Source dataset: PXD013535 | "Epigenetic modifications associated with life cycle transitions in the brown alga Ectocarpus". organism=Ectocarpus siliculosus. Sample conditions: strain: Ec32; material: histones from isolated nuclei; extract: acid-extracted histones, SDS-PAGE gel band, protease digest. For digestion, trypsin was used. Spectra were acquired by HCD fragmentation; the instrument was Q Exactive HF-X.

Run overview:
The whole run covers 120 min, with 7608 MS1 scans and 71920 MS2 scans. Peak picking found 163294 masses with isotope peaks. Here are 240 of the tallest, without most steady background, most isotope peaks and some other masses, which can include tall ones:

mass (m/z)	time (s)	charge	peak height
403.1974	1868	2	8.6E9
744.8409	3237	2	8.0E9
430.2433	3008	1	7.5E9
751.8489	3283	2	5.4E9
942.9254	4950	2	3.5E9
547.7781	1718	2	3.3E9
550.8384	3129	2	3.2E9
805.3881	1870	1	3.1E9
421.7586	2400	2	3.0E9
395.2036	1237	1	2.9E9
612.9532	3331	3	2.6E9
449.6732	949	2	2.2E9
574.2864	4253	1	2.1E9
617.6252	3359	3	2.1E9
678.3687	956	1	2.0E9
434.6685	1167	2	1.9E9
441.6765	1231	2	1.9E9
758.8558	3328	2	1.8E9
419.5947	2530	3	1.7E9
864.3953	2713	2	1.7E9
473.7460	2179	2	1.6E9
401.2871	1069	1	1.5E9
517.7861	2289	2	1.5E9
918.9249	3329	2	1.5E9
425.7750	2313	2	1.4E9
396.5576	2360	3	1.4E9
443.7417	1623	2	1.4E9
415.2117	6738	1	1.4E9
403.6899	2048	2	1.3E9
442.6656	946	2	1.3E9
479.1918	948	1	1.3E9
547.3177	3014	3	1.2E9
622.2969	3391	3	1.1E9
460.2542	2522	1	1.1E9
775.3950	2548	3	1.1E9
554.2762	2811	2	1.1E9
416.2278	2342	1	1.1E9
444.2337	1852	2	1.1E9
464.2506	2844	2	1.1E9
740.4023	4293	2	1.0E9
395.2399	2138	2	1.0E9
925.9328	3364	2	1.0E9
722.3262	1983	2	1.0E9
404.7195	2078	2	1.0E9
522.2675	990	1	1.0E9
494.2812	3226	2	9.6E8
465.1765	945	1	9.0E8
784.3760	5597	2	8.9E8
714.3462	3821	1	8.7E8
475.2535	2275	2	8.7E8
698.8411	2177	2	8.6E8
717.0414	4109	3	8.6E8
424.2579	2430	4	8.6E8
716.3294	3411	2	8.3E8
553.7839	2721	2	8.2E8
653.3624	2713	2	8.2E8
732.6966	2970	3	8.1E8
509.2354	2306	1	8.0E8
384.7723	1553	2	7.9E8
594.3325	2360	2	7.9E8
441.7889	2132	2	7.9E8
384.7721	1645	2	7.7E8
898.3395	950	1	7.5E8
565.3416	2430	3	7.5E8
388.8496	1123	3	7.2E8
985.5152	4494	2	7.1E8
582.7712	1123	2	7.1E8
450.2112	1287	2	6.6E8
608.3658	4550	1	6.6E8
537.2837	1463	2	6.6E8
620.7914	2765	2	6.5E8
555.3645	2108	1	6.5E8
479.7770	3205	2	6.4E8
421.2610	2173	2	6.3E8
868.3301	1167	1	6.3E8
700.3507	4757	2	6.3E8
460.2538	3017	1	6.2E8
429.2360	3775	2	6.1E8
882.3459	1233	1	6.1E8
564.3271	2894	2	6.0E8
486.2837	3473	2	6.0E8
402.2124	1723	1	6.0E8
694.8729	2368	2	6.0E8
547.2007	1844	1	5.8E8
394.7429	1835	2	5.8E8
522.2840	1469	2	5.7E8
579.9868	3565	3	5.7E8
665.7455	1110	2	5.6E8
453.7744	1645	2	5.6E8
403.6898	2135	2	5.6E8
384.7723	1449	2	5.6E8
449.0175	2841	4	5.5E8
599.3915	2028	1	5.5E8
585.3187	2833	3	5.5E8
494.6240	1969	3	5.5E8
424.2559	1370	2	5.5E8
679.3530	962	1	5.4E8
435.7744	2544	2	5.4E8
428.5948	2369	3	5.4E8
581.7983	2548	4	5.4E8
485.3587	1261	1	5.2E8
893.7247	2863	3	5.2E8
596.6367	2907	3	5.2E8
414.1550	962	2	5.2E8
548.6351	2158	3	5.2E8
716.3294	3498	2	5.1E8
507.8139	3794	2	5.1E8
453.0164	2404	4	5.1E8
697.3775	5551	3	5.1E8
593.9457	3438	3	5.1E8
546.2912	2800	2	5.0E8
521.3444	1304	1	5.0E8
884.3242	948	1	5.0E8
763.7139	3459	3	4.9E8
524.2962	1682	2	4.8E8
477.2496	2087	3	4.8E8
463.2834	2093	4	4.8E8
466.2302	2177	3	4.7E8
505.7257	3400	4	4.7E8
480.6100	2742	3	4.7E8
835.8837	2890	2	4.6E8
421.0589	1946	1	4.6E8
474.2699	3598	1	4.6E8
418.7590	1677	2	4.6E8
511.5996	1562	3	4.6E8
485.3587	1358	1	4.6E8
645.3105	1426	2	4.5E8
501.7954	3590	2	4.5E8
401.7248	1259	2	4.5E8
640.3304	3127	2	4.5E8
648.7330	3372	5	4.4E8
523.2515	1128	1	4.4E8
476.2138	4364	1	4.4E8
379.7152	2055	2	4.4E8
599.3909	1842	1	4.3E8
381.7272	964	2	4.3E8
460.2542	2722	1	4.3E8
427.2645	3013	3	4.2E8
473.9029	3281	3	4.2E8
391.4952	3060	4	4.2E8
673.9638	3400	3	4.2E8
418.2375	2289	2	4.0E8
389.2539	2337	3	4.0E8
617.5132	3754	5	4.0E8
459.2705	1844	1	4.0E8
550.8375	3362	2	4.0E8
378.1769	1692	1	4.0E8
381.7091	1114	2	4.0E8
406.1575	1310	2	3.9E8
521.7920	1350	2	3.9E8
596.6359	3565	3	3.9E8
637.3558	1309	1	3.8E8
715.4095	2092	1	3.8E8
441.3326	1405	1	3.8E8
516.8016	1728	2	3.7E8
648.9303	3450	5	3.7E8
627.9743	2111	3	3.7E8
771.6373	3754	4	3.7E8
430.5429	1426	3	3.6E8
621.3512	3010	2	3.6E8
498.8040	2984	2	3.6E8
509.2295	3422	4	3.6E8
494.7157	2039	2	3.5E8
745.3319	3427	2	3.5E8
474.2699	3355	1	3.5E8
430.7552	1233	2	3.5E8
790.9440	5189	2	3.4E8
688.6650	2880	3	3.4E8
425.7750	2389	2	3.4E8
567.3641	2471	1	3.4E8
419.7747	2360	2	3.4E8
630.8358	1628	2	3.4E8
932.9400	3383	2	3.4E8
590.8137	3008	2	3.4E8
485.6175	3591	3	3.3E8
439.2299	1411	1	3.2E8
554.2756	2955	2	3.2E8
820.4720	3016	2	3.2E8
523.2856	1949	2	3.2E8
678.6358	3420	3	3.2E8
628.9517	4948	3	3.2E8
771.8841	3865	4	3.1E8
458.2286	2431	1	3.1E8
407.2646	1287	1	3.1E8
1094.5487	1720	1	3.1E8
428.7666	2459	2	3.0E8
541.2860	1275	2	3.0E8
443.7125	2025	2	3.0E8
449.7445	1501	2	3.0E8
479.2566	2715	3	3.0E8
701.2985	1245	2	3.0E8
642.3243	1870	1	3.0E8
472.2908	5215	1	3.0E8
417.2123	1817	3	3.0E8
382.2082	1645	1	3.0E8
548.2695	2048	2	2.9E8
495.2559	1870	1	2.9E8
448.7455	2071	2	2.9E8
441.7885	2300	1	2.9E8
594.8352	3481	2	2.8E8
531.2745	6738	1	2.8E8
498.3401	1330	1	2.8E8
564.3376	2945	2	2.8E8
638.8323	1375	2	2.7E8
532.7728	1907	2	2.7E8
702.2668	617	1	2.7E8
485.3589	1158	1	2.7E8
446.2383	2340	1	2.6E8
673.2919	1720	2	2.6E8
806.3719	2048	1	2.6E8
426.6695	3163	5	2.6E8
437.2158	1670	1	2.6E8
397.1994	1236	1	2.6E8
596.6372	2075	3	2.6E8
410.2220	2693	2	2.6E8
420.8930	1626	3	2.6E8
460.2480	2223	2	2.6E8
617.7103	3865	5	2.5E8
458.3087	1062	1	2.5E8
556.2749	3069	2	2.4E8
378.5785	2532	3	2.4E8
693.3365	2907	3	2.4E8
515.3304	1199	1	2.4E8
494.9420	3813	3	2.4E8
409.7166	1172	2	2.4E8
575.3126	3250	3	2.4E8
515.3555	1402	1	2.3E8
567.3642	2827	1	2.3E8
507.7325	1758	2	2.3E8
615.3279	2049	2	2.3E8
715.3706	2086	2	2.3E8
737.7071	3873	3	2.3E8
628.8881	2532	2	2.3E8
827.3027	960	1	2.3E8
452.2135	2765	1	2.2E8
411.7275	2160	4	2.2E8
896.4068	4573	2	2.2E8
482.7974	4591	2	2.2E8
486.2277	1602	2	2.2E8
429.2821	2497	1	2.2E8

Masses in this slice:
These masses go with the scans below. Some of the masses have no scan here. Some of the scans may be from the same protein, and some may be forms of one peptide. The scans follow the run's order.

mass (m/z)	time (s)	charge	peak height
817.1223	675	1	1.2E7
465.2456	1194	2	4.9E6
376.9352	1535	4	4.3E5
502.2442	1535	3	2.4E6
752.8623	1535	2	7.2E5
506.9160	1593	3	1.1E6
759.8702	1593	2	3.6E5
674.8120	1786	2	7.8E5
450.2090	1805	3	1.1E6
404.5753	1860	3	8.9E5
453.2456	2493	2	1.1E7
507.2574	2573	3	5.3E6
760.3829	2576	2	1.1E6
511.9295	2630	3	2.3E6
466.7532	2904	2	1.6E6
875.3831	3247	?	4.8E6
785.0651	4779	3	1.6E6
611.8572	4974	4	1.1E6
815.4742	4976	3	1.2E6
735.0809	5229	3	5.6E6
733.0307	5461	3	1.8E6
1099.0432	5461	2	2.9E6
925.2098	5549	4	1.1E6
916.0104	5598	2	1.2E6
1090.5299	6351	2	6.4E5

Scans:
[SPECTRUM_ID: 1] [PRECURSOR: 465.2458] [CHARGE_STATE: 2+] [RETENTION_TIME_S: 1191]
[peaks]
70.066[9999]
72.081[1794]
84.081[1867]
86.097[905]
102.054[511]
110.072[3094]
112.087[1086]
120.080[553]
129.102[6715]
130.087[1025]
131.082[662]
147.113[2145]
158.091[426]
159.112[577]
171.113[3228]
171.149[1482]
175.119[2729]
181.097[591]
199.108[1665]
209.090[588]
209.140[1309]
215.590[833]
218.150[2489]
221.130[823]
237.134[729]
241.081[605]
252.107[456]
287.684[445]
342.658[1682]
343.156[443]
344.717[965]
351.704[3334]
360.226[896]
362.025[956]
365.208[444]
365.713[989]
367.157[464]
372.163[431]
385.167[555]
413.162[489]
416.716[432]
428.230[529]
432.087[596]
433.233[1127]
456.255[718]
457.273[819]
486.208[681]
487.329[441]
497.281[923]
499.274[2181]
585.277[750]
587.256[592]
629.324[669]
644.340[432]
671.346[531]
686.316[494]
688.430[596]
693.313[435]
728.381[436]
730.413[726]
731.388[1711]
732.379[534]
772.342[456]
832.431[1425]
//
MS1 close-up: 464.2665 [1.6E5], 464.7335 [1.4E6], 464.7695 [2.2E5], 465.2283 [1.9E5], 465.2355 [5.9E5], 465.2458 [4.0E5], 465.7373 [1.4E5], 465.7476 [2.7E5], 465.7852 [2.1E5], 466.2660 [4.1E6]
Fragment matches:
* 147.113 = y1
* 360.226 = y3
* 497.281 = y4
* 644.340 = y5
* 731.388 = y6
* 832.431 = y7
* 416.716 = y7 2+
* 199.108 = b2
* 342.658 = b6 2+
* 129.102 = y1-H2O
* 130.087 = y1-NH3
* 181.097 = b2-H2O
* 171.113 = a2
* 486.208 = int(SFHN)
* 70.066 = imm P
* 72.081 = imm V
* 84.081 = imm K-NH3
* 110.072 = imm H
* 120.080 = imm F
Sequence: PTSFHNVK
Reliability: 99%
Alternative assignments: n/a
Protein: RAC, RHO family GTPase (RAC, D8LIW3)

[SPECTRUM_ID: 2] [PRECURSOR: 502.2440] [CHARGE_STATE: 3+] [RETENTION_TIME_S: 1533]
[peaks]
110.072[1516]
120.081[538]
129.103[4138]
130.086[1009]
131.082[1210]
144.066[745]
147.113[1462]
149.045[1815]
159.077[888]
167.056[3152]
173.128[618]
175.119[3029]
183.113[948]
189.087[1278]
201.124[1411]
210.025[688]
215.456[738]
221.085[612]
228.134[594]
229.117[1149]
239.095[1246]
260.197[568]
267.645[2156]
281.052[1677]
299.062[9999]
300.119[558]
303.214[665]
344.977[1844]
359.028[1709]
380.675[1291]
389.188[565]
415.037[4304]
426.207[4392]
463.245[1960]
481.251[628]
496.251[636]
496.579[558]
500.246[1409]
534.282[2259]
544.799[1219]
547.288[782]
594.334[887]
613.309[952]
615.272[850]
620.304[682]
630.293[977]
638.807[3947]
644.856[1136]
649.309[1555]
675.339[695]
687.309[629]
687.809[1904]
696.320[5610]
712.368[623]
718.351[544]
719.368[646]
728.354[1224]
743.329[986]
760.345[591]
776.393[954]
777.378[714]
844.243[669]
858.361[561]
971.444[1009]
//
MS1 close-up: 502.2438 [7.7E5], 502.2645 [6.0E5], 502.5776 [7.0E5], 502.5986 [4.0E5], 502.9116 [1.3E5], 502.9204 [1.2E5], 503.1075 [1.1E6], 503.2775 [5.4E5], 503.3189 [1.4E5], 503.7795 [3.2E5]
Fragment matches:
* 175.119 = y1
* 303.214 = y2
* 463.245 = y3
* 534.282 = y4
* 267.645 = y4 2+
* 649.309 = y5
* 389.188 = y6 2+
* 638.807 = y10 2+
* 426.207 = y10 3+
* 696.320 = y11 2+
* 229.117 = b2
* 728.354 = b6
* 971.444 = b8
* 760.345 = y6-NH3
* 380.675 = y6-NH3 2+
* 630.293 = y10-NH3 2+
* 687.309 = y11-H2O 2+
* 687.809 = y11-NH3 2+
* 201.124 = a2
* 500.246 = int(DLRD)
Sequence: LDLRDDQDAC(+57.02)KR
Reliability: 99%
Alternative assignments: n/a
Protein: RAC, RHO family GTPase (RAC, D8LIW3)

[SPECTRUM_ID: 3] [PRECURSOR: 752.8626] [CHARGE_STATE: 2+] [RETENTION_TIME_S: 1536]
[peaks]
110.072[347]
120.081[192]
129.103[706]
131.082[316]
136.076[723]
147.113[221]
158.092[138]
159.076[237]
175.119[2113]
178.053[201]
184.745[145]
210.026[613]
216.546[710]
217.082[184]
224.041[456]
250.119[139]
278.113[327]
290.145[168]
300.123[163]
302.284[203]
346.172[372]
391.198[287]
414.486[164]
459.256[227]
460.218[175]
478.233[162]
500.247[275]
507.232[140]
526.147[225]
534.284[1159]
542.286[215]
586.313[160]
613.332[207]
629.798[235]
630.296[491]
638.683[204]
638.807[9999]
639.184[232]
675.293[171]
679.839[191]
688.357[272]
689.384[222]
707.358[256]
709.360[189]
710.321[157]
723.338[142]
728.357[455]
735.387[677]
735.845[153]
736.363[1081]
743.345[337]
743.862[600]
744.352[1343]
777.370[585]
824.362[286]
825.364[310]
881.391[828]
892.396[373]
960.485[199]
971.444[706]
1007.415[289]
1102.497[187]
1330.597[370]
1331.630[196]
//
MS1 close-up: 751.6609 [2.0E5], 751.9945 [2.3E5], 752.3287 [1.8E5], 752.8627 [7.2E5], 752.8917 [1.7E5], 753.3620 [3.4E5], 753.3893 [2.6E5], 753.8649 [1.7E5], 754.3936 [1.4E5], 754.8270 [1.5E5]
The same neutral mass as scan 2, at another charge and at about the same time. The peaks in common include that scan's b6, b8, y1, y4 and y10 2+.
Fragment matches:
* 175.119 = y1
* 534.284 = y4
* 777.370 = y6
* 892.396 = y7
* 1007.415 = y8
* 638.807 = y10 2+
* 613.332 = b5
* 728.357 = b6
* 971.444 = b8
* 1330.597 = b11
* 158.092 = y1-NH3
* 629.798 = y10-H2O 2+
* 630.296 = y10-NH3 2+
* 743.862 = precursor-H2O 2+
* 744.352 = precursor-NH3 2+
* 500.247 = int(DLRD)
Sequence: LDLRDDQDAC(+57.02)KR
Reliability: 99%
Alternative assignments: n/a
Protein: RAC, RHO family GTPase (RAC, D8LIW3)

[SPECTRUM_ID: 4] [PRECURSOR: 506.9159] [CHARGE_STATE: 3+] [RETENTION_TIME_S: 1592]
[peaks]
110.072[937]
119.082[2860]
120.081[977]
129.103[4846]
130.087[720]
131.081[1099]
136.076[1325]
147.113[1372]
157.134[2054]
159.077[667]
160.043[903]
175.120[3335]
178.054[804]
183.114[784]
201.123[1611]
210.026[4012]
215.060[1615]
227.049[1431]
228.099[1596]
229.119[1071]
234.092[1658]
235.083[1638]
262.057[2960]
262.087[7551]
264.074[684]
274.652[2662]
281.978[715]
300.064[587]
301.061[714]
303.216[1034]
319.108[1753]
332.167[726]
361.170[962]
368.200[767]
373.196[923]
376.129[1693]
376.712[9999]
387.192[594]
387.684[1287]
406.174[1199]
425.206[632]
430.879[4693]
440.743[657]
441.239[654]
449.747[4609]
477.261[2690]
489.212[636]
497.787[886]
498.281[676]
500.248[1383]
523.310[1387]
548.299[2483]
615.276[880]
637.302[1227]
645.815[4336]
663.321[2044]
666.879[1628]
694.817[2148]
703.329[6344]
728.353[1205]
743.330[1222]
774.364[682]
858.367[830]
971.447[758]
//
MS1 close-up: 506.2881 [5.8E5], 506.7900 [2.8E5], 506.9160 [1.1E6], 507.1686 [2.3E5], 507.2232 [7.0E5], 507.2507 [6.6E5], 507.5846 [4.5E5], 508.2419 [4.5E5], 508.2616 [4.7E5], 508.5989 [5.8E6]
Relative to scan 3, this peptide measures about 14.02 Da heavier. The peaks in common include that scan's b6, b8 and y1. Moved by the same mass, divided by the ion's charge: that scan's y4 to 548.299, y10 2+ to 645.815.
Fragment matches:
* 175.120 = y1
* 477.261 = y3
* 548.299 = y4
* 274.652 = y4 2+
* 663.321 = y5
* 332.167 = y5 2+
* 645.815 = y10 2+
* 430.879 = y10 3+
* 703.329 = y11 2+
* 229.119 = b2
* 728.353 = b6
* 971.447 = b8
* 774.364 = y6-NH3
* 387.192 = y6-H2O 2+
* 387.684 = y6-NH3 2+
* 637.302 = y10-NH3 2+
* 694.817 = y11-NH3 2+
* 201.123 = a2
* 489.212 = int(DAC(+57.02)K(+14.02))
* 500.248 = int(DLRD)
Sequence: LDLRDDQDAC(+57.02)K(+14.02)R
Reliability: 99%
Alternative assignments: n/a
Protein: RAC, RHO family GTPase (RAC, D8LIW3)

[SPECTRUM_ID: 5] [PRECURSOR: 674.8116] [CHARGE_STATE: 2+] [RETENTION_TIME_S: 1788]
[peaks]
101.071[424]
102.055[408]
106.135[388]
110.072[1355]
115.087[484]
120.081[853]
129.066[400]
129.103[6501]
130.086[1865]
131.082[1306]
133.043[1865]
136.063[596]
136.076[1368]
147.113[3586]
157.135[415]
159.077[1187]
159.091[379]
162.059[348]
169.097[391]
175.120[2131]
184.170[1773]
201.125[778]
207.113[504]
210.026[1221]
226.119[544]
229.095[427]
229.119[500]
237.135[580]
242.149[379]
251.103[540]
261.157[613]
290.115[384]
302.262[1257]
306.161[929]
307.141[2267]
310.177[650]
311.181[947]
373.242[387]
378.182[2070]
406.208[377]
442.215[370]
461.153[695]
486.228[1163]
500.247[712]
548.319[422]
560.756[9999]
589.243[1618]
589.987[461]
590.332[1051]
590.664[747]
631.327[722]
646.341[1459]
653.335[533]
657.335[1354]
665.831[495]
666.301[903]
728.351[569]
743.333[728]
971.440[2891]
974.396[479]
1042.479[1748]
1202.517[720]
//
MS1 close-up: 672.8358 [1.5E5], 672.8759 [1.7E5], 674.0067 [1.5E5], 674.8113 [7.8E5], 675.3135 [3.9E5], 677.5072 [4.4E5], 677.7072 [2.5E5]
Compared with scan 2, this peptide measures about 156.10 Da lighter. Shared peaks include scan 2's b2, b6 and b8. Moved by the same mass, divided by the ion's charge: that scan's y2 to 147.113 (y1 here), y3 to 307.141 (y2 here), y4 to 378.182 (y3 here), y10 2+ to 560.756 (y9 2+ here).
Fragment matches:
* 147.113 = y1
* 307.141 = y2
* 378.182 = y3
* 560.756 = y9 2+
* 229.119 = b2
* 728.351 = b6
* 971.440 = b8
* 486.228 = b8 2+
* 1042.479 = b9
* 1202.517 = b10
* 129.103 = y1-H2O
* 130.086 = y1-NH3
* 290.115 = y2-NH3
* 201.125 = a2
* 666.301 = precursor-NH3 2+
* 500.247 = int(DLRD)
* 101.071 = imm Q
* 133.043 = imm C(cam)
Sequence: LDLRDDQDAC(+57.02)K
Reliability: 98%
Alternative assignments: n/a
Protein: RAC, RHO family GTPase (RAC, D8LIW3)

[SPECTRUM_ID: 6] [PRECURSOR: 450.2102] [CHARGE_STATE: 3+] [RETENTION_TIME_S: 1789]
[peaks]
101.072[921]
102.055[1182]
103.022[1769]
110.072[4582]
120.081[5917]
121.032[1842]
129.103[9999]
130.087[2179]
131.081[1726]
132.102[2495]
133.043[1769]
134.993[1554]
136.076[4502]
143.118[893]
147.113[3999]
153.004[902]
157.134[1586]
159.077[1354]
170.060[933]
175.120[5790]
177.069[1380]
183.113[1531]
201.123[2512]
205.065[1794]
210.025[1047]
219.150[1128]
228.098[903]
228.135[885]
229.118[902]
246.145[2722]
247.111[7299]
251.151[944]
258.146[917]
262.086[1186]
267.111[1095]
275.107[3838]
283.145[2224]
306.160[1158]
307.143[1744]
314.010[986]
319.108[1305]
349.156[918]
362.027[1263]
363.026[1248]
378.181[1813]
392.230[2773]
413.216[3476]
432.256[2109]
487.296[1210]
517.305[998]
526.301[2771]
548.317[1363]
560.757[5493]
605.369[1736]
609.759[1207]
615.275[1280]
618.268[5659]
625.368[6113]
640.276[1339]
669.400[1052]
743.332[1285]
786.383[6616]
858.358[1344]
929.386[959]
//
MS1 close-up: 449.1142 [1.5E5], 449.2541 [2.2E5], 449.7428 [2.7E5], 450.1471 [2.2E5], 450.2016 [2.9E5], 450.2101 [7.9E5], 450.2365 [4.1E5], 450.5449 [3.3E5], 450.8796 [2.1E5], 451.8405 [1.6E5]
The same neutral mass as scan 5, in a different charge state and at about the same time. Shared peaks include that scan's b2, y1, y2, y3 and y9 2+.
Fragment matches:
* 147.113 = y1
* 307.143 = y2
* 378.181 = y3
* 247.111 = y4 2+
* 560.757 = y9 2+
* 618.268 = y10 2+
* 229.118 = b2
* 129.103 = y1-H2O
* 130.087 = y1-NH3
* 609.759 = y10-NH3 2+
* 201.123 = a2
* 101.072 = imm Q
* 133.043 = imm C(cam)
Sequence: LDLRDDQDAC(+57.02)K
Reliability: 99%
Alternative assignments: n/a
Protein: RAC, RHO family GTPase (RAC, D8LIW3)

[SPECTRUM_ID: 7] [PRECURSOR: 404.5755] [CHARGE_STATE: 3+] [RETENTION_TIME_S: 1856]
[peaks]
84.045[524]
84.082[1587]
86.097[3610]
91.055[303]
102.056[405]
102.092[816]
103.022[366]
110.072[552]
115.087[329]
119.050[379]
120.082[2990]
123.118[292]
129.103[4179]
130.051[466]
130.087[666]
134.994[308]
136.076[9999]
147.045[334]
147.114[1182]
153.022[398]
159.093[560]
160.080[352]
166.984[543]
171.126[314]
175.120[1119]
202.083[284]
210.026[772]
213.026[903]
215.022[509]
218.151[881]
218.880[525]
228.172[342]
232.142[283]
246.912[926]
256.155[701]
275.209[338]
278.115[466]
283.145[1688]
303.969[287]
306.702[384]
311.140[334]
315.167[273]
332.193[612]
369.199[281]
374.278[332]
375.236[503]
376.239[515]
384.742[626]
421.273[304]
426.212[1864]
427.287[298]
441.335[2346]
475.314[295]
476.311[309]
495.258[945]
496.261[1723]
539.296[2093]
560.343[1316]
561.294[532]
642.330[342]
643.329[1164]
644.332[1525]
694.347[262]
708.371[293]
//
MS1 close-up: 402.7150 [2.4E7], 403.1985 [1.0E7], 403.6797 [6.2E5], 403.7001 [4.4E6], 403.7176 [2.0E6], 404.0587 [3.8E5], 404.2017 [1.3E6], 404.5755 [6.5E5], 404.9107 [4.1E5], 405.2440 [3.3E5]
Fragment matches:
* 147.114 = y1
* 275.209 = y2
* 374.278 = y3
* 560.343 = y5
* 426.212 = b4
* 539.296 = b5
* 129.103 = y1-H2O
* 130.087 = y1-NH3
* 84.045 = imm E-H2O
* 84.082 = imm K-NH3
* 86.097 = imm L/I
* 102.056 = imm E
Sequence: GRPDLLGEVKK
Reliability: 99%
Alternative assignments: n/a
Protein: Transcription factor prr1 (Pombe response regulator 1) (HSF, D7FGR5)

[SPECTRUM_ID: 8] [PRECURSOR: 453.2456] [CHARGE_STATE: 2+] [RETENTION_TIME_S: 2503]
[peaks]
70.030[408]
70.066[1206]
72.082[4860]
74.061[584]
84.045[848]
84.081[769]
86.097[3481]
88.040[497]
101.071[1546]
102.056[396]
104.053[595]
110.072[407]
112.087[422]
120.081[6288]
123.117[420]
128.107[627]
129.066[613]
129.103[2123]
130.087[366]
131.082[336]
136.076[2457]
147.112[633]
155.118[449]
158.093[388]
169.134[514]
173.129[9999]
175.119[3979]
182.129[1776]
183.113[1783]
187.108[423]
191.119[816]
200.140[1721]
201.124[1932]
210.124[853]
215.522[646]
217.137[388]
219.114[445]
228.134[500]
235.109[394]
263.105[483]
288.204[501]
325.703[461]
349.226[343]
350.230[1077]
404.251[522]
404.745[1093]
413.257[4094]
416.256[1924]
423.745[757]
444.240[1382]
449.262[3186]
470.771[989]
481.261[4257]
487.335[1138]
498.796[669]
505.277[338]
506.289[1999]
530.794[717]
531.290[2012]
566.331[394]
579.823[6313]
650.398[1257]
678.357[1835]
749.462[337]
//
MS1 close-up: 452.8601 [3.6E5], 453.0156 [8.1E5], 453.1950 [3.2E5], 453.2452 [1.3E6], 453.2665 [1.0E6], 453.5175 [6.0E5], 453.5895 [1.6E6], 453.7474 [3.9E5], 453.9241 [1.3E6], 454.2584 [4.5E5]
Fragment matches:
* 175.119 = y1
* 288.204 = y2
* 531.290 = y5
* 678.357 = y6
* 228.134 = b2
* 158.093 = y1-NH3
* 210.124 = b2-H2O
* 101.071 = a1
* 200.140 = a2
* 444.240 = precursor-H2O 2+
* 72.082 = imm V
* 84.045 = imm Q-NH3
* 86.097 = imm L/I
* 88.040 = imm D
* 112.087 = imm R-NH3
* 120.081 = imm F
Sequence: QVFDGAIR
Reliability: 98%
Alternative assignments: n/a
Protein: RAC, RHO family GTPase (RAC, D8LIW3)

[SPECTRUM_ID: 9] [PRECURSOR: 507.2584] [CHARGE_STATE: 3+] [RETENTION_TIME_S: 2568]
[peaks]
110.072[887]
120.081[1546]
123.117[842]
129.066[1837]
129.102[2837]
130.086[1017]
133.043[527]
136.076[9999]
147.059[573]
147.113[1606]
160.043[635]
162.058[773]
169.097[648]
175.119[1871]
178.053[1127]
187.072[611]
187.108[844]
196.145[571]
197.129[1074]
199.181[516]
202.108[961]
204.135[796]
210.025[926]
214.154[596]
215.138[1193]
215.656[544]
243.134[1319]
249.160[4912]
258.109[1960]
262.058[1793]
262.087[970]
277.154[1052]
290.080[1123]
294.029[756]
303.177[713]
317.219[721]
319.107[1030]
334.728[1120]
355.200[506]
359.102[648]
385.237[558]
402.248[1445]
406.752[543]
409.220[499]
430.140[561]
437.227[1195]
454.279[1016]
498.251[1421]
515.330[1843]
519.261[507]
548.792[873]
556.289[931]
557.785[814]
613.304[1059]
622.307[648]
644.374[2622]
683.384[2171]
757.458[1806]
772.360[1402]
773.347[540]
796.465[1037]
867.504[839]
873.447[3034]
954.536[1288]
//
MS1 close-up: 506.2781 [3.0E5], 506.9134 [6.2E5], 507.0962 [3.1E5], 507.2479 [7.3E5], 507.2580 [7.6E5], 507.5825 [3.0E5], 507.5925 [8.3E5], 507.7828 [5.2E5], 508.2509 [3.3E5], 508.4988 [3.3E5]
Fragment matches:
* 147.113 = y1
* 317.219 = y3
* 454.279 = y4
* 683.384 = y6
* 796.465 = y7
* 867.504 = y8
* 954.536 = y9
* 557.785 = y10 2+
* 622.307 = y11 2+
* 277.154 = b2
* 129.102 = y1-H2O
* 130.086 = y1-NH3
* 613.304 = y11-H2O 2+
* 249.160 = a2
* 319.107 = int(C(+57.02)SA)
* 110.072 = imm H
* 133.043 = imm C(cam)
* 136.076 = imm Y
Sequence: YLEC(+57.02)SALTQHGLK
Reliability: 99%
Alternative assignments: n/a
Protein: RAC, RHO family GTPase (RAC, D8LIW3)
Likely co-fragmented peptide: AGELEIVQR (2+, m/z 507.78): b2 129.066, y1 175.119, b3 258.109, y2 303.177, y3 402.248, y4 515.330, y5 644.374, y6 757.458

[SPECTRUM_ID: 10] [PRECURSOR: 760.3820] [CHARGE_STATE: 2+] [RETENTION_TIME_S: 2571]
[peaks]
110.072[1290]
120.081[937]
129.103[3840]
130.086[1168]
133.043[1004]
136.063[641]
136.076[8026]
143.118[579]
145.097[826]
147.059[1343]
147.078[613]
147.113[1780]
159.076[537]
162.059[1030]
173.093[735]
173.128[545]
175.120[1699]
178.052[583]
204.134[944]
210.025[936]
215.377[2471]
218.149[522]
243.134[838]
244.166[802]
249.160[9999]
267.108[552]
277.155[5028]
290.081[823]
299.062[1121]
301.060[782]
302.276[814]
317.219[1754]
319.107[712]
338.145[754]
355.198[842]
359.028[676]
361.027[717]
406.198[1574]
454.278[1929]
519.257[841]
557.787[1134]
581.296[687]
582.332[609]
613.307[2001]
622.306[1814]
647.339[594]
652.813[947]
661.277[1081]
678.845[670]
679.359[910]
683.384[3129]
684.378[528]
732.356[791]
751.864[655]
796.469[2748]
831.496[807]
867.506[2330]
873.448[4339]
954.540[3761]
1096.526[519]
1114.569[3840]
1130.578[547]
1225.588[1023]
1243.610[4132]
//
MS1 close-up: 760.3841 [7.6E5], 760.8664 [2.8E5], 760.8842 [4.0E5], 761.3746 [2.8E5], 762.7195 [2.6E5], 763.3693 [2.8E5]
The same neutral mass as scan 9, in a different charge state and at about the same time. Recurring here: scan 9's y3, y4, y6, y7, y8, y9, y10 2+ and y11 2+.
Fragment matches:
* 147.113 = y1
* 317.219 = y3
* 454.278 = y4
* 582.332 = y5
* 683.384 = y6
* 796.469 = y7
* 867.506 = y8
* 954.540 = y9
* 1114.569 = y10
* 557.787 = y10 2+
* 1243.610 = y11
* 622.306 = y11 2+
* 678.845 = y12 2+
* 277.155 = b2
* 406.198 = b3
* 129.103 = y1-H2O
* 130.086 = y1-NH3
* 613.307 = y11-H2O 2+
* 249.160 = a2
* 751.864 = precursor-NH3 2+
* 159.076 = int(SA)
* 243.134 = int(LE)
* 290.081 = int(EC(+57.02))
* 319.107 = int(C(+57.02)SA)
* 110.072 = imm H
* 133.043 = imm C(cam)
* 136.076 = imm Y
Sequence: YLEC(+57.02)SALTQHGLK
Reliability: 99%
Alternative assignments: n/a
Protein: RAC, RHO family GTPase (RAC, D8LIW3)

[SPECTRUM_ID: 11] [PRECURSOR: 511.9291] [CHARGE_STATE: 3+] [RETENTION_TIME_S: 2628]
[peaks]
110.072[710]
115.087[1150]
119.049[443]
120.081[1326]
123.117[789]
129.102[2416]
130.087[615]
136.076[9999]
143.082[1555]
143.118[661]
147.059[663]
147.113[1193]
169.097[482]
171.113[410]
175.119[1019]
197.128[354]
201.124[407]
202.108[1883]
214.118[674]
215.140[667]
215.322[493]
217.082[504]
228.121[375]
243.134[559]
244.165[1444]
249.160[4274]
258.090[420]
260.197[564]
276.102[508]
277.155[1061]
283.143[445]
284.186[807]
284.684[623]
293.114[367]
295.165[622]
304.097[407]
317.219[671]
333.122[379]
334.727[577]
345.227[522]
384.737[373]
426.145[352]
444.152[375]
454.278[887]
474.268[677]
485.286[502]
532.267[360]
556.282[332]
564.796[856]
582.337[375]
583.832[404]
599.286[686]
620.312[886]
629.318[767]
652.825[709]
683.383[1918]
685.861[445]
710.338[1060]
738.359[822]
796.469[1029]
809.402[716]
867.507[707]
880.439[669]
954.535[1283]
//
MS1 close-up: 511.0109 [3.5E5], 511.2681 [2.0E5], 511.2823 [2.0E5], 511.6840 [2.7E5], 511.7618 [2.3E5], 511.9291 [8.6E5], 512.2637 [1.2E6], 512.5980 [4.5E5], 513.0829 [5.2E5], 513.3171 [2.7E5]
Compared with scan 9, this peptide measures about 14.01 Da heavier. Shared peaks include that scan's b2, y1, y3, y4, y6, y7, y8 and y9. Shifted by that mass, divided by the ion's charge: that scan's y10 2+ to 564.796, y11 2+ to 629.318.
Fragment matches:
* 147.113 = y1
* 260.197 = y2
* 317.219 = y3
* 454.278 = y4
* 582.337 = y5
* 683.383 = y6
* 796.469 = y7
* 867.507 = y8
* 954.535 = y9
* 564.796 = y10 2+
* 629.318 = y11 2+
* 685.861 = y12 2+
* 277.155 = b2
* 129.102 = y1-H2O
* 130.087 = y1-NH3
* 556.282 = y10-NH3 2+
* 620.312 = y11-H2O 2+
* 249.160 = a2
* 143.118 = int(GL-CO)
* 171.113 = int(GL)
* 197.128 = int(LT-H2O)
* 215.140 = int(LT)
* 243.134 = int(LE)
* 276.102 = int(EC(+71.04)-CO)
* 304.097 = int(EC(+71.04))
* 333.122 = int(C(+71.04)SA)
* 110.072 = imm H
* 136.076 = imm Y
Sequence: YLEC(+71.04)SALTQHGLK
Reliability: 90%
Alternative assignments: n/a
Protein: RAC, RHO family GTPase (RAC, D8LIW3)

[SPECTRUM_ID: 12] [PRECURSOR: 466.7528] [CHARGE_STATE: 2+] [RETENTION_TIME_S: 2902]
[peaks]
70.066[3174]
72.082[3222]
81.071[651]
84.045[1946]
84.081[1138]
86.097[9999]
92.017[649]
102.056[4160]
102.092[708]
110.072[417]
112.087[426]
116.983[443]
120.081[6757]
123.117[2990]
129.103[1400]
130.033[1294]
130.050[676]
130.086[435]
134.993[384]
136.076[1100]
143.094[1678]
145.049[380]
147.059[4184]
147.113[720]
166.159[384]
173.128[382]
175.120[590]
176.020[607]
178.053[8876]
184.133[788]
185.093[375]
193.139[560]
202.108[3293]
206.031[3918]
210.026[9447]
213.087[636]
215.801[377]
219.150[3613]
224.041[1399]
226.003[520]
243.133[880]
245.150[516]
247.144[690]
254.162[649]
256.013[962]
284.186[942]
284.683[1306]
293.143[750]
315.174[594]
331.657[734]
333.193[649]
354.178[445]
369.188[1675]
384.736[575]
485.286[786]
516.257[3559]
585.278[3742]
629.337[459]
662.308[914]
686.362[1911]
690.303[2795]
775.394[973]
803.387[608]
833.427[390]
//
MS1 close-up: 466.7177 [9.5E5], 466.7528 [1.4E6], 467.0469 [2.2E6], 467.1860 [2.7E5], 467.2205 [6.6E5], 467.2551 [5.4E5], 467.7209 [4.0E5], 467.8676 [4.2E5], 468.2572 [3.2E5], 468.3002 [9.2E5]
Fragment matches:
* 147.113 = y1
* 333.193 = y2
* 629.337 = y5
* 315.174 = y5 2+
* 686.362 = y6
* 833.427 = y7
* 247.144 = b2
* 129.103 = y1-H2O
* 130.086 = y1-NH3
* 219.150 = a2
* 354.178 = int(GPAQ)
* 70.066 = imm P
* 72.082 = imm V
* 84.045 = imm Q-NH3
* 84.081 = imm K-NH3
* 120.081 = imm F
Sequence: VFGPAQWK
Reliability: 99%
Alternative assignments: n/a
Protein: Eukaryotic translation initiation factor 3 subunit M (Esi_0073_0140, D7G6E6)

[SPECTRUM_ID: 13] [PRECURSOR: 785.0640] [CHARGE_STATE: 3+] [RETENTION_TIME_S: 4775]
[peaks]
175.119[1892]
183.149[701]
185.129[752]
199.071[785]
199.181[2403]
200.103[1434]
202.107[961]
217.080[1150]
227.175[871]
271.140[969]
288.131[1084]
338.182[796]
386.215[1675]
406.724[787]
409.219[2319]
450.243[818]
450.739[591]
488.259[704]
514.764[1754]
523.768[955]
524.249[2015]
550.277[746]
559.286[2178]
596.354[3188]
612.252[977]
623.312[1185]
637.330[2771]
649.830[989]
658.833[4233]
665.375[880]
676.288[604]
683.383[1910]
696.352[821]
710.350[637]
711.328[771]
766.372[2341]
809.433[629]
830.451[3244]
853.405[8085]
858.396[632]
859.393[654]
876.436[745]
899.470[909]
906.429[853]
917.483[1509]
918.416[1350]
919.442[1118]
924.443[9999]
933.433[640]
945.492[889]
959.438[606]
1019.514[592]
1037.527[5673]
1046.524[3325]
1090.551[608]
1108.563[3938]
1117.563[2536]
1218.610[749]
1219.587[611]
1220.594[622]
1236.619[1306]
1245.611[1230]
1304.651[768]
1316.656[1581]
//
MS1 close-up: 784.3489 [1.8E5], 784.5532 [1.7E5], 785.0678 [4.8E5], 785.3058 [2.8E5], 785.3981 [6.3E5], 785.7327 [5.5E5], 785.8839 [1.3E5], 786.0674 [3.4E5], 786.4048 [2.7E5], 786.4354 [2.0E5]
Fragment matches:
* 175.119 = y1
* 338.182 = y2
* 409.219 = y3
* 524.249 = y4
* 637.330 = y5
* 766.372 = y6
* 853.405 = y7
* 924.443 = y8
* 1037.527 = y9
* 1108.563 = y10
* 1236.619 = y11
* 386.215 = b3
* 596.354 = b5
* 683.383 = b6
* 830.451 = b7
* 917.483 = b8
* 1046.524 = b9
* 523.768 = b9 2+
* 1117.563 = b10
* 559.286 = b10 2+
* 1245.611 = b11
* 623.312 = b11 2+
* 1316.656 = b12
* 658.833 = b12 2+
* 906.429 = y8-H2O
* 1019.514 = y9-H2O
* 1090.551 = y10-H2O
* 1218.610 = y11-H2O
* 1219.587 = y11-NH3
* 665.375 = b6-H2O
* 406.724 = b7-H2O 2+
* 899.470 = b8-H2O
* 450.243 = b8-H2O 2+
* 514.764 = b9-H2O 2+
* 550.277 = b10-H2O 2+
* 649.830 = b12-H2O 2+
* 185.129 = int(AL)
* 199.071 = int(SE-H2O)
* 200.103 = int(AQ)
* 217.080 = int(SE)
* 271.140 = int(AQA)
* 1220.594 = y11-NH3 isotope
Sequence: RQTPISFSEAQALASELDAYR
Reliability: 99%
Alternative assignments: n/a
Protein: RAC, RHO family GTPase (RAC, D8LIW3)

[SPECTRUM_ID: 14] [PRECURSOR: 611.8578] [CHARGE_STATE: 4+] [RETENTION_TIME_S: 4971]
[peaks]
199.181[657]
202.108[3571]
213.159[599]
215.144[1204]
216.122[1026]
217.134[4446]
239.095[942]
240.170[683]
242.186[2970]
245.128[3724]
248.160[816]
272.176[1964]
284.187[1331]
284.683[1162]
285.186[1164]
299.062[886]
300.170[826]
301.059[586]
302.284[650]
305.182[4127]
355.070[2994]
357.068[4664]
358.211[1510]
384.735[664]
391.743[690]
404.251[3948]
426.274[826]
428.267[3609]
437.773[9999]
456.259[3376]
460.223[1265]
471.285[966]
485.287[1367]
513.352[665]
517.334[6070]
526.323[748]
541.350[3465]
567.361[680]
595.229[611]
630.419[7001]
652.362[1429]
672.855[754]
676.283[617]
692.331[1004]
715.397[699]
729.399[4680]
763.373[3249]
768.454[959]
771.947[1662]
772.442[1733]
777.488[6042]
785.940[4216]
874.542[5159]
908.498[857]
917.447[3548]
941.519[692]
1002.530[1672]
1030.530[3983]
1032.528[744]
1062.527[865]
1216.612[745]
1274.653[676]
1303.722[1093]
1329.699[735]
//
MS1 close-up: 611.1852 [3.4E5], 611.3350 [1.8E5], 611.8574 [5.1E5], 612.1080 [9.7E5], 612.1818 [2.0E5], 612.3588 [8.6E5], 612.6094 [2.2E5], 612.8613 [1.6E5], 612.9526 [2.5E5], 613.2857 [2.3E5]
Fragment matches:
* 248.160 = y2
* 305.182 = y3
* 404.251 = y4
* 517.334 = y5
* 630.419 = y6
* 777.488 = y7
* 874.542 = y8
* 437.773 = y8 2+
* 242.186 = b2
* 428.267 = b3
* 541.350 = b4
* 1303.722 = b11
* 652.362 = b11 2+
* 729.399 = b13 2+
* 785.940 = b14 2+
* 513.352 = a4
* 213.159 = int(LV)
* 217.134 = int(PF-CO)
* 245.128 = int(PF)
* 272.176 = int(WI-CO)
* 300.170 = int(WI)
* 358.211 = int(IPF)
Sequence: LKWIPELQSHAPGIPFILVGTK
Reliability: 99%
Alternative assignments: n/a
Protein: RAC, RHO family GTPase (RAC, D8LIW3)

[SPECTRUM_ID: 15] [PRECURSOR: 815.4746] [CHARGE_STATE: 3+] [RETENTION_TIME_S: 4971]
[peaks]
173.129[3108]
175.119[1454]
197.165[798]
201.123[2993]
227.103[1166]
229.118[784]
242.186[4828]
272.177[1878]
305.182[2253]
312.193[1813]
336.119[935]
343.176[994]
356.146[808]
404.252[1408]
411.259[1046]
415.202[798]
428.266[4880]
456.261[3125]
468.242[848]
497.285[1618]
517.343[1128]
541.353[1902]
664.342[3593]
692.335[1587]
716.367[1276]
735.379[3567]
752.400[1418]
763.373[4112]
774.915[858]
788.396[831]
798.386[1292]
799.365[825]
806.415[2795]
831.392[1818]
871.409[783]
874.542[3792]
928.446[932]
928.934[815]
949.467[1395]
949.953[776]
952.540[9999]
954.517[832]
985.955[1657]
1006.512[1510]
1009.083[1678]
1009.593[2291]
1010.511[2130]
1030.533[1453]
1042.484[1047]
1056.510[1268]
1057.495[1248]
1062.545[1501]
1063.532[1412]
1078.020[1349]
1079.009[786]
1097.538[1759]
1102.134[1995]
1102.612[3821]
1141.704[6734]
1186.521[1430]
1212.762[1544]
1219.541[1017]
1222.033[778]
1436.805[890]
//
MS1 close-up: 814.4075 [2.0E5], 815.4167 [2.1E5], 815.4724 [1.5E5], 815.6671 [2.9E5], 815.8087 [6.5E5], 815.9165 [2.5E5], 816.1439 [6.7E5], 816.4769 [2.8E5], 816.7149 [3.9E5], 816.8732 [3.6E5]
Same neutral mass as scan 14, in a different charge state and at about the same time. Recurring here: scan 14's b2, b3, b4, y3, y4, y5 and y8.
Fragment matches:
* 305.182 = y3
* 404.252 = y4
* 517.343 = y5
* 874.542 = y8
* 1141.704 = y11
* 952.540 = y18 2+
* 1009.083 = y19 2+
* 1102.134 = y20 2+
* 242.186 = b2
* 428.266 = b3
* 541.353 = b4
* 692.335 = int(PELQSH)
* 1009.593 = y19 2+ isotope
Sequence: LKWIPELQSHAPGIPFILVGTK
Reliability: 90%
Alternative assignments: n/a
Protein: RAC, RHO family GTPase (RAC, D8LIW3)

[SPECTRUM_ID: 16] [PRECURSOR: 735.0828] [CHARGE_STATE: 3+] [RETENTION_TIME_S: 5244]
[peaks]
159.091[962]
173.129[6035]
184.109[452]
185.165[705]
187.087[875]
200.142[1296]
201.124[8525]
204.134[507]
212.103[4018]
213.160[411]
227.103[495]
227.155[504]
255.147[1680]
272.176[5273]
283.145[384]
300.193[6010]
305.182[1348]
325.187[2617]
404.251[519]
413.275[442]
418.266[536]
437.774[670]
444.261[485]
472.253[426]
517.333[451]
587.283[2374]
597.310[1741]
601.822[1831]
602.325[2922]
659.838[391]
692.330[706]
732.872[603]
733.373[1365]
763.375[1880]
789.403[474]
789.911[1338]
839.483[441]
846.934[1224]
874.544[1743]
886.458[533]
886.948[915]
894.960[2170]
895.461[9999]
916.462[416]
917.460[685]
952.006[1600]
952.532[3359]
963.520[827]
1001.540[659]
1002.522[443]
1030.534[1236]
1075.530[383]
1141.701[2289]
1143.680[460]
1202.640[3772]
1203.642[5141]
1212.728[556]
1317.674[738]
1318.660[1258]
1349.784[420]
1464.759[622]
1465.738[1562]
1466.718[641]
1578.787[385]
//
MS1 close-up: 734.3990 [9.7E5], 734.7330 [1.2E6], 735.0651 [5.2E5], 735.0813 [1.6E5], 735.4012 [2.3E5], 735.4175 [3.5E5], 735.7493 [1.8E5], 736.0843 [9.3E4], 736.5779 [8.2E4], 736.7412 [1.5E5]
Against scan 15, the neutral mass is about 241.18 Da lighter. Recurring here: that scan's y3, y4, y5, y8, y11 and y18 2+.
Fragment matches:
* 305.182 = y3
* 404.251 = y4
* 517.333 = y5
* 874.544 = y8
* 437.774 = y8 2+
* 1141.701 = y11
* 1212.728 = y12
* 1349.784 = y13
* 839.483 = y16 2+
* 952.532 = y18 2+
* 272.176 = a2
* 159.091 = imm W
Sequence: WIPELQSHAPGIPFILVGTK
Reliability: 90%
Alternative assignments: n/a
Protein: RAC, RHO family GTPase (RAC, D8LIW3)
Likely co-fragmented peptide: TVVLPNIFDPSELRSDITGK (3+, m/z 734.40): b2 201.124, y2 204.134, b3 300.193, b4 413.275, y4 418.266, y11 1202.640

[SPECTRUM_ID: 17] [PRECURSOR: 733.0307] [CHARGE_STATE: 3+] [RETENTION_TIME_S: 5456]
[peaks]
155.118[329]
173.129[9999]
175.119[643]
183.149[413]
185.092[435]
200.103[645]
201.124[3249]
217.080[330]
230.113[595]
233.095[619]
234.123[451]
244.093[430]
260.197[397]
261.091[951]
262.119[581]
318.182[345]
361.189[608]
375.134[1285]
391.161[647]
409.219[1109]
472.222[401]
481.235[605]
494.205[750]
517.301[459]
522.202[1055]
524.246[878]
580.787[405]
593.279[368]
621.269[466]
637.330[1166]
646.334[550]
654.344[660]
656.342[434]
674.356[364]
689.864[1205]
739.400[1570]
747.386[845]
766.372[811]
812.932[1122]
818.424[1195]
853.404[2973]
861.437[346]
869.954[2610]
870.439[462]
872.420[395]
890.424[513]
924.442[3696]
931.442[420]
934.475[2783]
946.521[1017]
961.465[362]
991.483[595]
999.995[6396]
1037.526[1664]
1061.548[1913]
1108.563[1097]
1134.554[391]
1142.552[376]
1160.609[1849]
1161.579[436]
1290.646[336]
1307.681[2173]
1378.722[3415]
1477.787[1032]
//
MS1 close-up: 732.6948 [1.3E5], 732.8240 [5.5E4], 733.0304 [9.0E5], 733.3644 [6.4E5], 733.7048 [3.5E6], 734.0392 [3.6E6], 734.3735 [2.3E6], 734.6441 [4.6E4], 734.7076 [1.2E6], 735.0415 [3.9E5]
Against scan 13, this peptide measures about 156.10 Da lighter. Shared peaks include scan 13's y3, y4, y5, y6, y7, y8, y9 and y10. Moved by the same mass: that scan's b3 to 230.113 (b2 here), b7 to 674.356 (b6 here), b9 to 890.424 (b8 here), b10 to 961.465 (b9 here).
Fragment matches:
* 175.119 = y1
* 409.219 = y3
* 524.246 = y4
* 637.330 = y5
* 766.372 = y6
* 853.404 = y7
* 924.442 = y8
* 1037.526 = y9
* 1108.563 = y10
* 230.113 = b2
* 674.356 = b6
* 890.424 = b8
* 961.465 = b9
* 656.342 = b6-H2O
* 872.420 = b8-H2O
* 1142.552 = b11-H2O
Sequence: QTPISFSEAQALASELDAYR
Reliability: 99%
Alternative assignments: n/a
Protein: RAC, RHO family GTPase (RAC, D8LIW3)

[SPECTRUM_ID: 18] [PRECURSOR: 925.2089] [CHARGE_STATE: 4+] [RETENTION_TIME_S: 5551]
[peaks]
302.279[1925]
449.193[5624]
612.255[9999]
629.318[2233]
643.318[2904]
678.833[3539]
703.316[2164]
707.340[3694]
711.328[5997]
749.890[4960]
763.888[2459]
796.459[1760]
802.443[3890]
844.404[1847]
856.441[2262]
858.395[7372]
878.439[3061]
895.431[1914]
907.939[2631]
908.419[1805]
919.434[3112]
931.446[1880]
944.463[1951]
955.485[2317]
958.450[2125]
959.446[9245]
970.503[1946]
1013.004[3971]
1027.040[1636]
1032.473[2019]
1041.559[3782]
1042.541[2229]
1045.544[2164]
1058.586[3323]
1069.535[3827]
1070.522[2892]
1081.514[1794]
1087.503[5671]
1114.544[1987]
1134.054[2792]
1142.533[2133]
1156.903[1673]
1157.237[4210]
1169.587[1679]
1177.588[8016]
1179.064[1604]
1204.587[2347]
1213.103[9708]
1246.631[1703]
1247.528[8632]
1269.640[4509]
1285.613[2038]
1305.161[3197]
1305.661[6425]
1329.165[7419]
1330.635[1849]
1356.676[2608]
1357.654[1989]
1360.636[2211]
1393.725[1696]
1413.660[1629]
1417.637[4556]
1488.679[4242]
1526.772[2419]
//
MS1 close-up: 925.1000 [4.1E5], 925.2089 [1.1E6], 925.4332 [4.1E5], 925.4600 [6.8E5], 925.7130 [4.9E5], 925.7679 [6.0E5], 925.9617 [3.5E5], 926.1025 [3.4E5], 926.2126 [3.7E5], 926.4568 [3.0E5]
Fragment matches:
* 796.459 = y7
* 1356.676 = y12
* 955.485 = y16 2+
* 1013.004 = y17 2+
* 1069.535 = y18 2+
* 1134.054 = y19 2+
* 1177.588 = y20 2+
* 1213.103 = y21 2+
* 1269.640 = y22 2+
* 1305.161 = y23 2+
* 1156.903 = y31 3+
* 1204.587 = y21-NH3 2+
* 1142.533 = b11-H2O
* 1081.514 = b20-NH3 2+
* 1157.237 = y31 3+ isotope
* 1305.661 = y23 2+ isotope
Sequence: QTPISFSEAQALASELDAYRYLEC(+57.02)SALTQHGLK
Reliability: 90%
Alternative assignments: n/a
Protein: RAC, RHO family GTPase (RAC, D8LIW3)

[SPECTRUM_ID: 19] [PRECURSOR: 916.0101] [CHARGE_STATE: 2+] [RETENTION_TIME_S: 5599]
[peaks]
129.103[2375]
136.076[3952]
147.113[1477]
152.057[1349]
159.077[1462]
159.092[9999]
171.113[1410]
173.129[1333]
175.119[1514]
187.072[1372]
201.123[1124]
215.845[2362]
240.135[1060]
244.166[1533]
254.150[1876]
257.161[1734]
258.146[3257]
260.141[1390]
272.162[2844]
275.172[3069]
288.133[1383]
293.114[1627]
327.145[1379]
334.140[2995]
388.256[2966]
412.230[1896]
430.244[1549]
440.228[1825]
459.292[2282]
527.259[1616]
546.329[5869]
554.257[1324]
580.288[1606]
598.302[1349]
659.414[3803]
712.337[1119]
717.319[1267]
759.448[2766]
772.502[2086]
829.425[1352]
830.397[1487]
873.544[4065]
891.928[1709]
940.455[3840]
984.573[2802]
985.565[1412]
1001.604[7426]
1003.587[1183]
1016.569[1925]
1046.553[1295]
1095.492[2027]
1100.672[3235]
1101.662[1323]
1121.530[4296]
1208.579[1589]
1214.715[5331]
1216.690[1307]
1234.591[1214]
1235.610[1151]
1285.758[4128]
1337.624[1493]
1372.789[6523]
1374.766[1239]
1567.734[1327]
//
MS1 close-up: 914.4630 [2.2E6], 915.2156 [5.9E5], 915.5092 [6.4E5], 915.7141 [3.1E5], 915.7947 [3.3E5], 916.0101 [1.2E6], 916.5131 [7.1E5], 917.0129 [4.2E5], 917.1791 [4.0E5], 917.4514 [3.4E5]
Fragment matches:
* 147.113 = y1
* 275.172 = y2
* 388.256 = y3
* 459.292 = y4
* 546.329 = y5
* 659.414 = y6
* 772.502 = y7
* 873.544 = y8
* 1001.604 = y9
* 1100.672 = y10
* 1214.715 = y11
* 1285.758 = y12
* 1372.789 = y13
* 171.113 = b2
* 272.162 = b3
* 829.425 = b8
* 129.103 = y1-H2O
* 257.161 = y2-H2O
* 258.146 = y2-NH3
* 984.573 = y9-NH3
* 254.150 = b3-H2O
* 440.228 = b4-H2O
* 527.259 = b5-H2O
* 598.302 = b6-H2O
* 712.337 = b7-H2O
* 940.455 = b9-NH3
* 244.166 = a3
* 159.077 = int(GT)
* 173.129 = int(LS-CO)
* 201.123 = int(LS)
* 260.141 = int(TW-CO)
* 288.133 = int(TW)
* 159.092 = imm W
Sequence: LGTWSANVQTLLSAIQK isolated at M+1
Reliability: 99%
Alternative assignments: n/a
Protein: Eukaryotic translation initiation factor 3 subunit M (Esi_0073_0140, D7G6E6)

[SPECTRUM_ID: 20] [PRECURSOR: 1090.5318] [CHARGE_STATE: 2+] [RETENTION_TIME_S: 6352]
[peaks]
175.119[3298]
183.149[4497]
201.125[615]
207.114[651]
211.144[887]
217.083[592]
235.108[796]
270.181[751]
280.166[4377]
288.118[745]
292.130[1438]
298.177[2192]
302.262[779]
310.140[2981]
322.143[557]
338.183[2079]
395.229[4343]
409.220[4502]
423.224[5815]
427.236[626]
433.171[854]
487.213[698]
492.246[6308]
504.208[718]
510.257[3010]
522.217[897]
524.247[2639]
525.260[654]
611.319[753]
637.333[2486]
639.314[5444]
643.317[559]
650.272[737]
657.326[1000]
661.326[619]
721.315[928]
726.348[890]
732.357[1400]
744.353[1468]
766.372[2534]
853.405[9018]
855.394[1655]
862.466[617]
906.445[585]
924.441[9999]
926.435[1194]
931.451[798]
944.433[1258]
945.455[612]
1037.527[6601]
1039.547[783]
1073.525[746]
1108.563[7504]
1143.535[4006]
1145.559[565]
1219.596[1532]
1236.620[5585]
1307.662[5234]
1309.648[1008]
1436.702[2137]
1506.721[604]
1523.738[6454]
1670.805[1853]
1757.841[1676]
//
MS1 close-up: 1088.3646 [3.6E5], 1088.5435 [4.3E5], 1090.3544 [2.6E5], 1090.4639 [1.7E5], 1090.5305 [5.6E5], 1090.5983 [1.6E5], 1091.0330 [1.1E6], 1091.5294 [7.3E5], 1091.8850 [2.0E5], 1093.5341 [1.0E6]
Against scan 17, this peptide measures about 17.02 Da lighter. The peaks in common include that scan's y3, y4, y5, y6, y7, y8, y9 and y10. Moved by the same mass: that scan's b6 to 657.326, b9 to 944.433.
Fragment matches:
* 175.119 = y1
* 338.183 = y2
* 409.220 = y3
* 524.247 = y4
* 637.333 = y5
* 766.372 = y6
* 853.405 = y7
* 924.441 = y8
* 1037.527 = y9
* 1108.563 = y10
* 1236.620 = y11
* 1307.662 = y12
* 1436.702 = y13
* 1523.738 = y14
* 1670.805 = y15
* 1757.841 = y16
* 310.140 = b3
* 423.224 = b4
* 510.257 = b5
* 657.326 = b6
* 744.353 = b7
* 944.433 = b9
* 1143.535 = b11
* 1219.596 = y11-NH3
* 1506.721 = y14-NH3
* 292.130 = b3-H2O
* 492.246 = b5-H2O
* 639.314 = b6-H2O
* 726.348 = b7-H2O
* 855.394 = b8-H2O
* 926.435 = b9-H2O
* 1309.648 = b13-H2O
* 395.229 = a4
* 183.149 = int(PI-CO)
* 201.125 = int(IS)
* 207.114 = int(SF-CO)
* 211.144 = int(PI)
* 217.083 = int(SE)
* 235.108 = int(SF)
* 280.166 = int(PIS-H2O)
* 288.118 = int(SEA)
* 298.177 = int(PIS)
Sequence: (-17.03)-QTPISFSEAQALASELDAYR
Reliability: 99%
Alternative assignments: n/a
Protein: RAC, RHO family GTPase (RAC, D8LIW3)

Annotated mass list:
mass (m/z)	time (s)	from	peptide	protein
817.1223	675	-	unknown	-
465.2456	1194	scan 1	PTSFHNVK	RAC
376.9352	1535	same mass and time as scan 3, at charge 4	LDLRDDQDAC(+57.02)KR	RAC
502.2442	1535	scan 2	LDLRDDQDAC(+57.02)KR	RAC
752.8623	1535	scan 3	LDLRDDQDAC(+57.02)KR	RAC
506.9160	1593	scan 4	LDLRDDQDAC(+57.02)K(+14.02)R	RAC
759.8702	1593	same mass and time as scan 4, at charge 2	LDLRDDQDAC(+57.02)K(+14.02)R	RAC
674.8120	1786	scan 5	LDLRDDQDAC(+57.02)K	RAC
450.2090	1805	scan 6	LDLRDDQDAC(+57.02)K	RAC
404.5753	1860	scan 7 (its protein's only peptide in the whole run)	GRPDLLGEVKK	HSF (rests on one peptide)
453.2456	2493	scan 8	QVFDGAIR	RAC
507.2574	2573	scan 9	YLEC(+57.02)SALTQHGLK	RAC
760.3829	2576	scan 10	YLEC(+57.02)SALTQHGLK	RAC
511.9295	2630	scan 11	YLEC(+71.04)SALTQHGLK	RAC
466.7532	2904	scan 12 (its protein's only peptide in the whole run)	VFGPAQWK	Eukaryotic translation initiation factor 3 subunit M (D7G6E6) (rests on one peptide)
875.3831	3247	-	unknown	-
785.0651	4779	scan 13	RQTPISFSEAQALASELDAYR	RAC
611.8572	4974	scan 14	LKWIPELQSHAPGIPFILVGTK	RAC
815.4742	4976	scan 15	LKWIPELQSHAPGIPFILVGTK	RAC
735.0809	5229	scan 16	WIPELQSHAPGIPFILVGTK	RAC
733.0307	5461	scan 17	QTPISFSEAQALASELDAYR	RAC
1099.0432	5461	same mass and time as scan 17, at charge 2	QTPISFSEAQALASELDAYR	RAC
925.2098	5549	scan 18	QTPISFSEAQALASELDAYRYLEC(+57.02)SALTQHGLK	RAC
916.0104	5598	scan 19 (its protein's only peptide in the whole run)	LGTWSANVQTLLSAIQK isolated at M+1	Eukaryotic translation initiation factor 3 subunit M (D7G6E6) (rests on one peptide)
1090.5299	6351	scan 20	(-17.03)-QTPISFSEAQALASELDAYR	RAC

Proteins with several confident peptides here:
- Scans 1, 2, 3, 4, 5, 6, 8, 9, 10, 11, 13, 14, 15, 16, 17, 18 and 20: 10 peptides of RAC, RHO family GTPase (RAC, D8LIW3). These scans cover residues 87-128 and 133-174 of its 196 residues.
- Scans 12 and 19: 2 peptides of Eukaryotic translation initiation factor 3 subunit M (Esi_0073_0140, D7G6E6). These scans cover residues 363-370 and 376-392 of its 406 residues.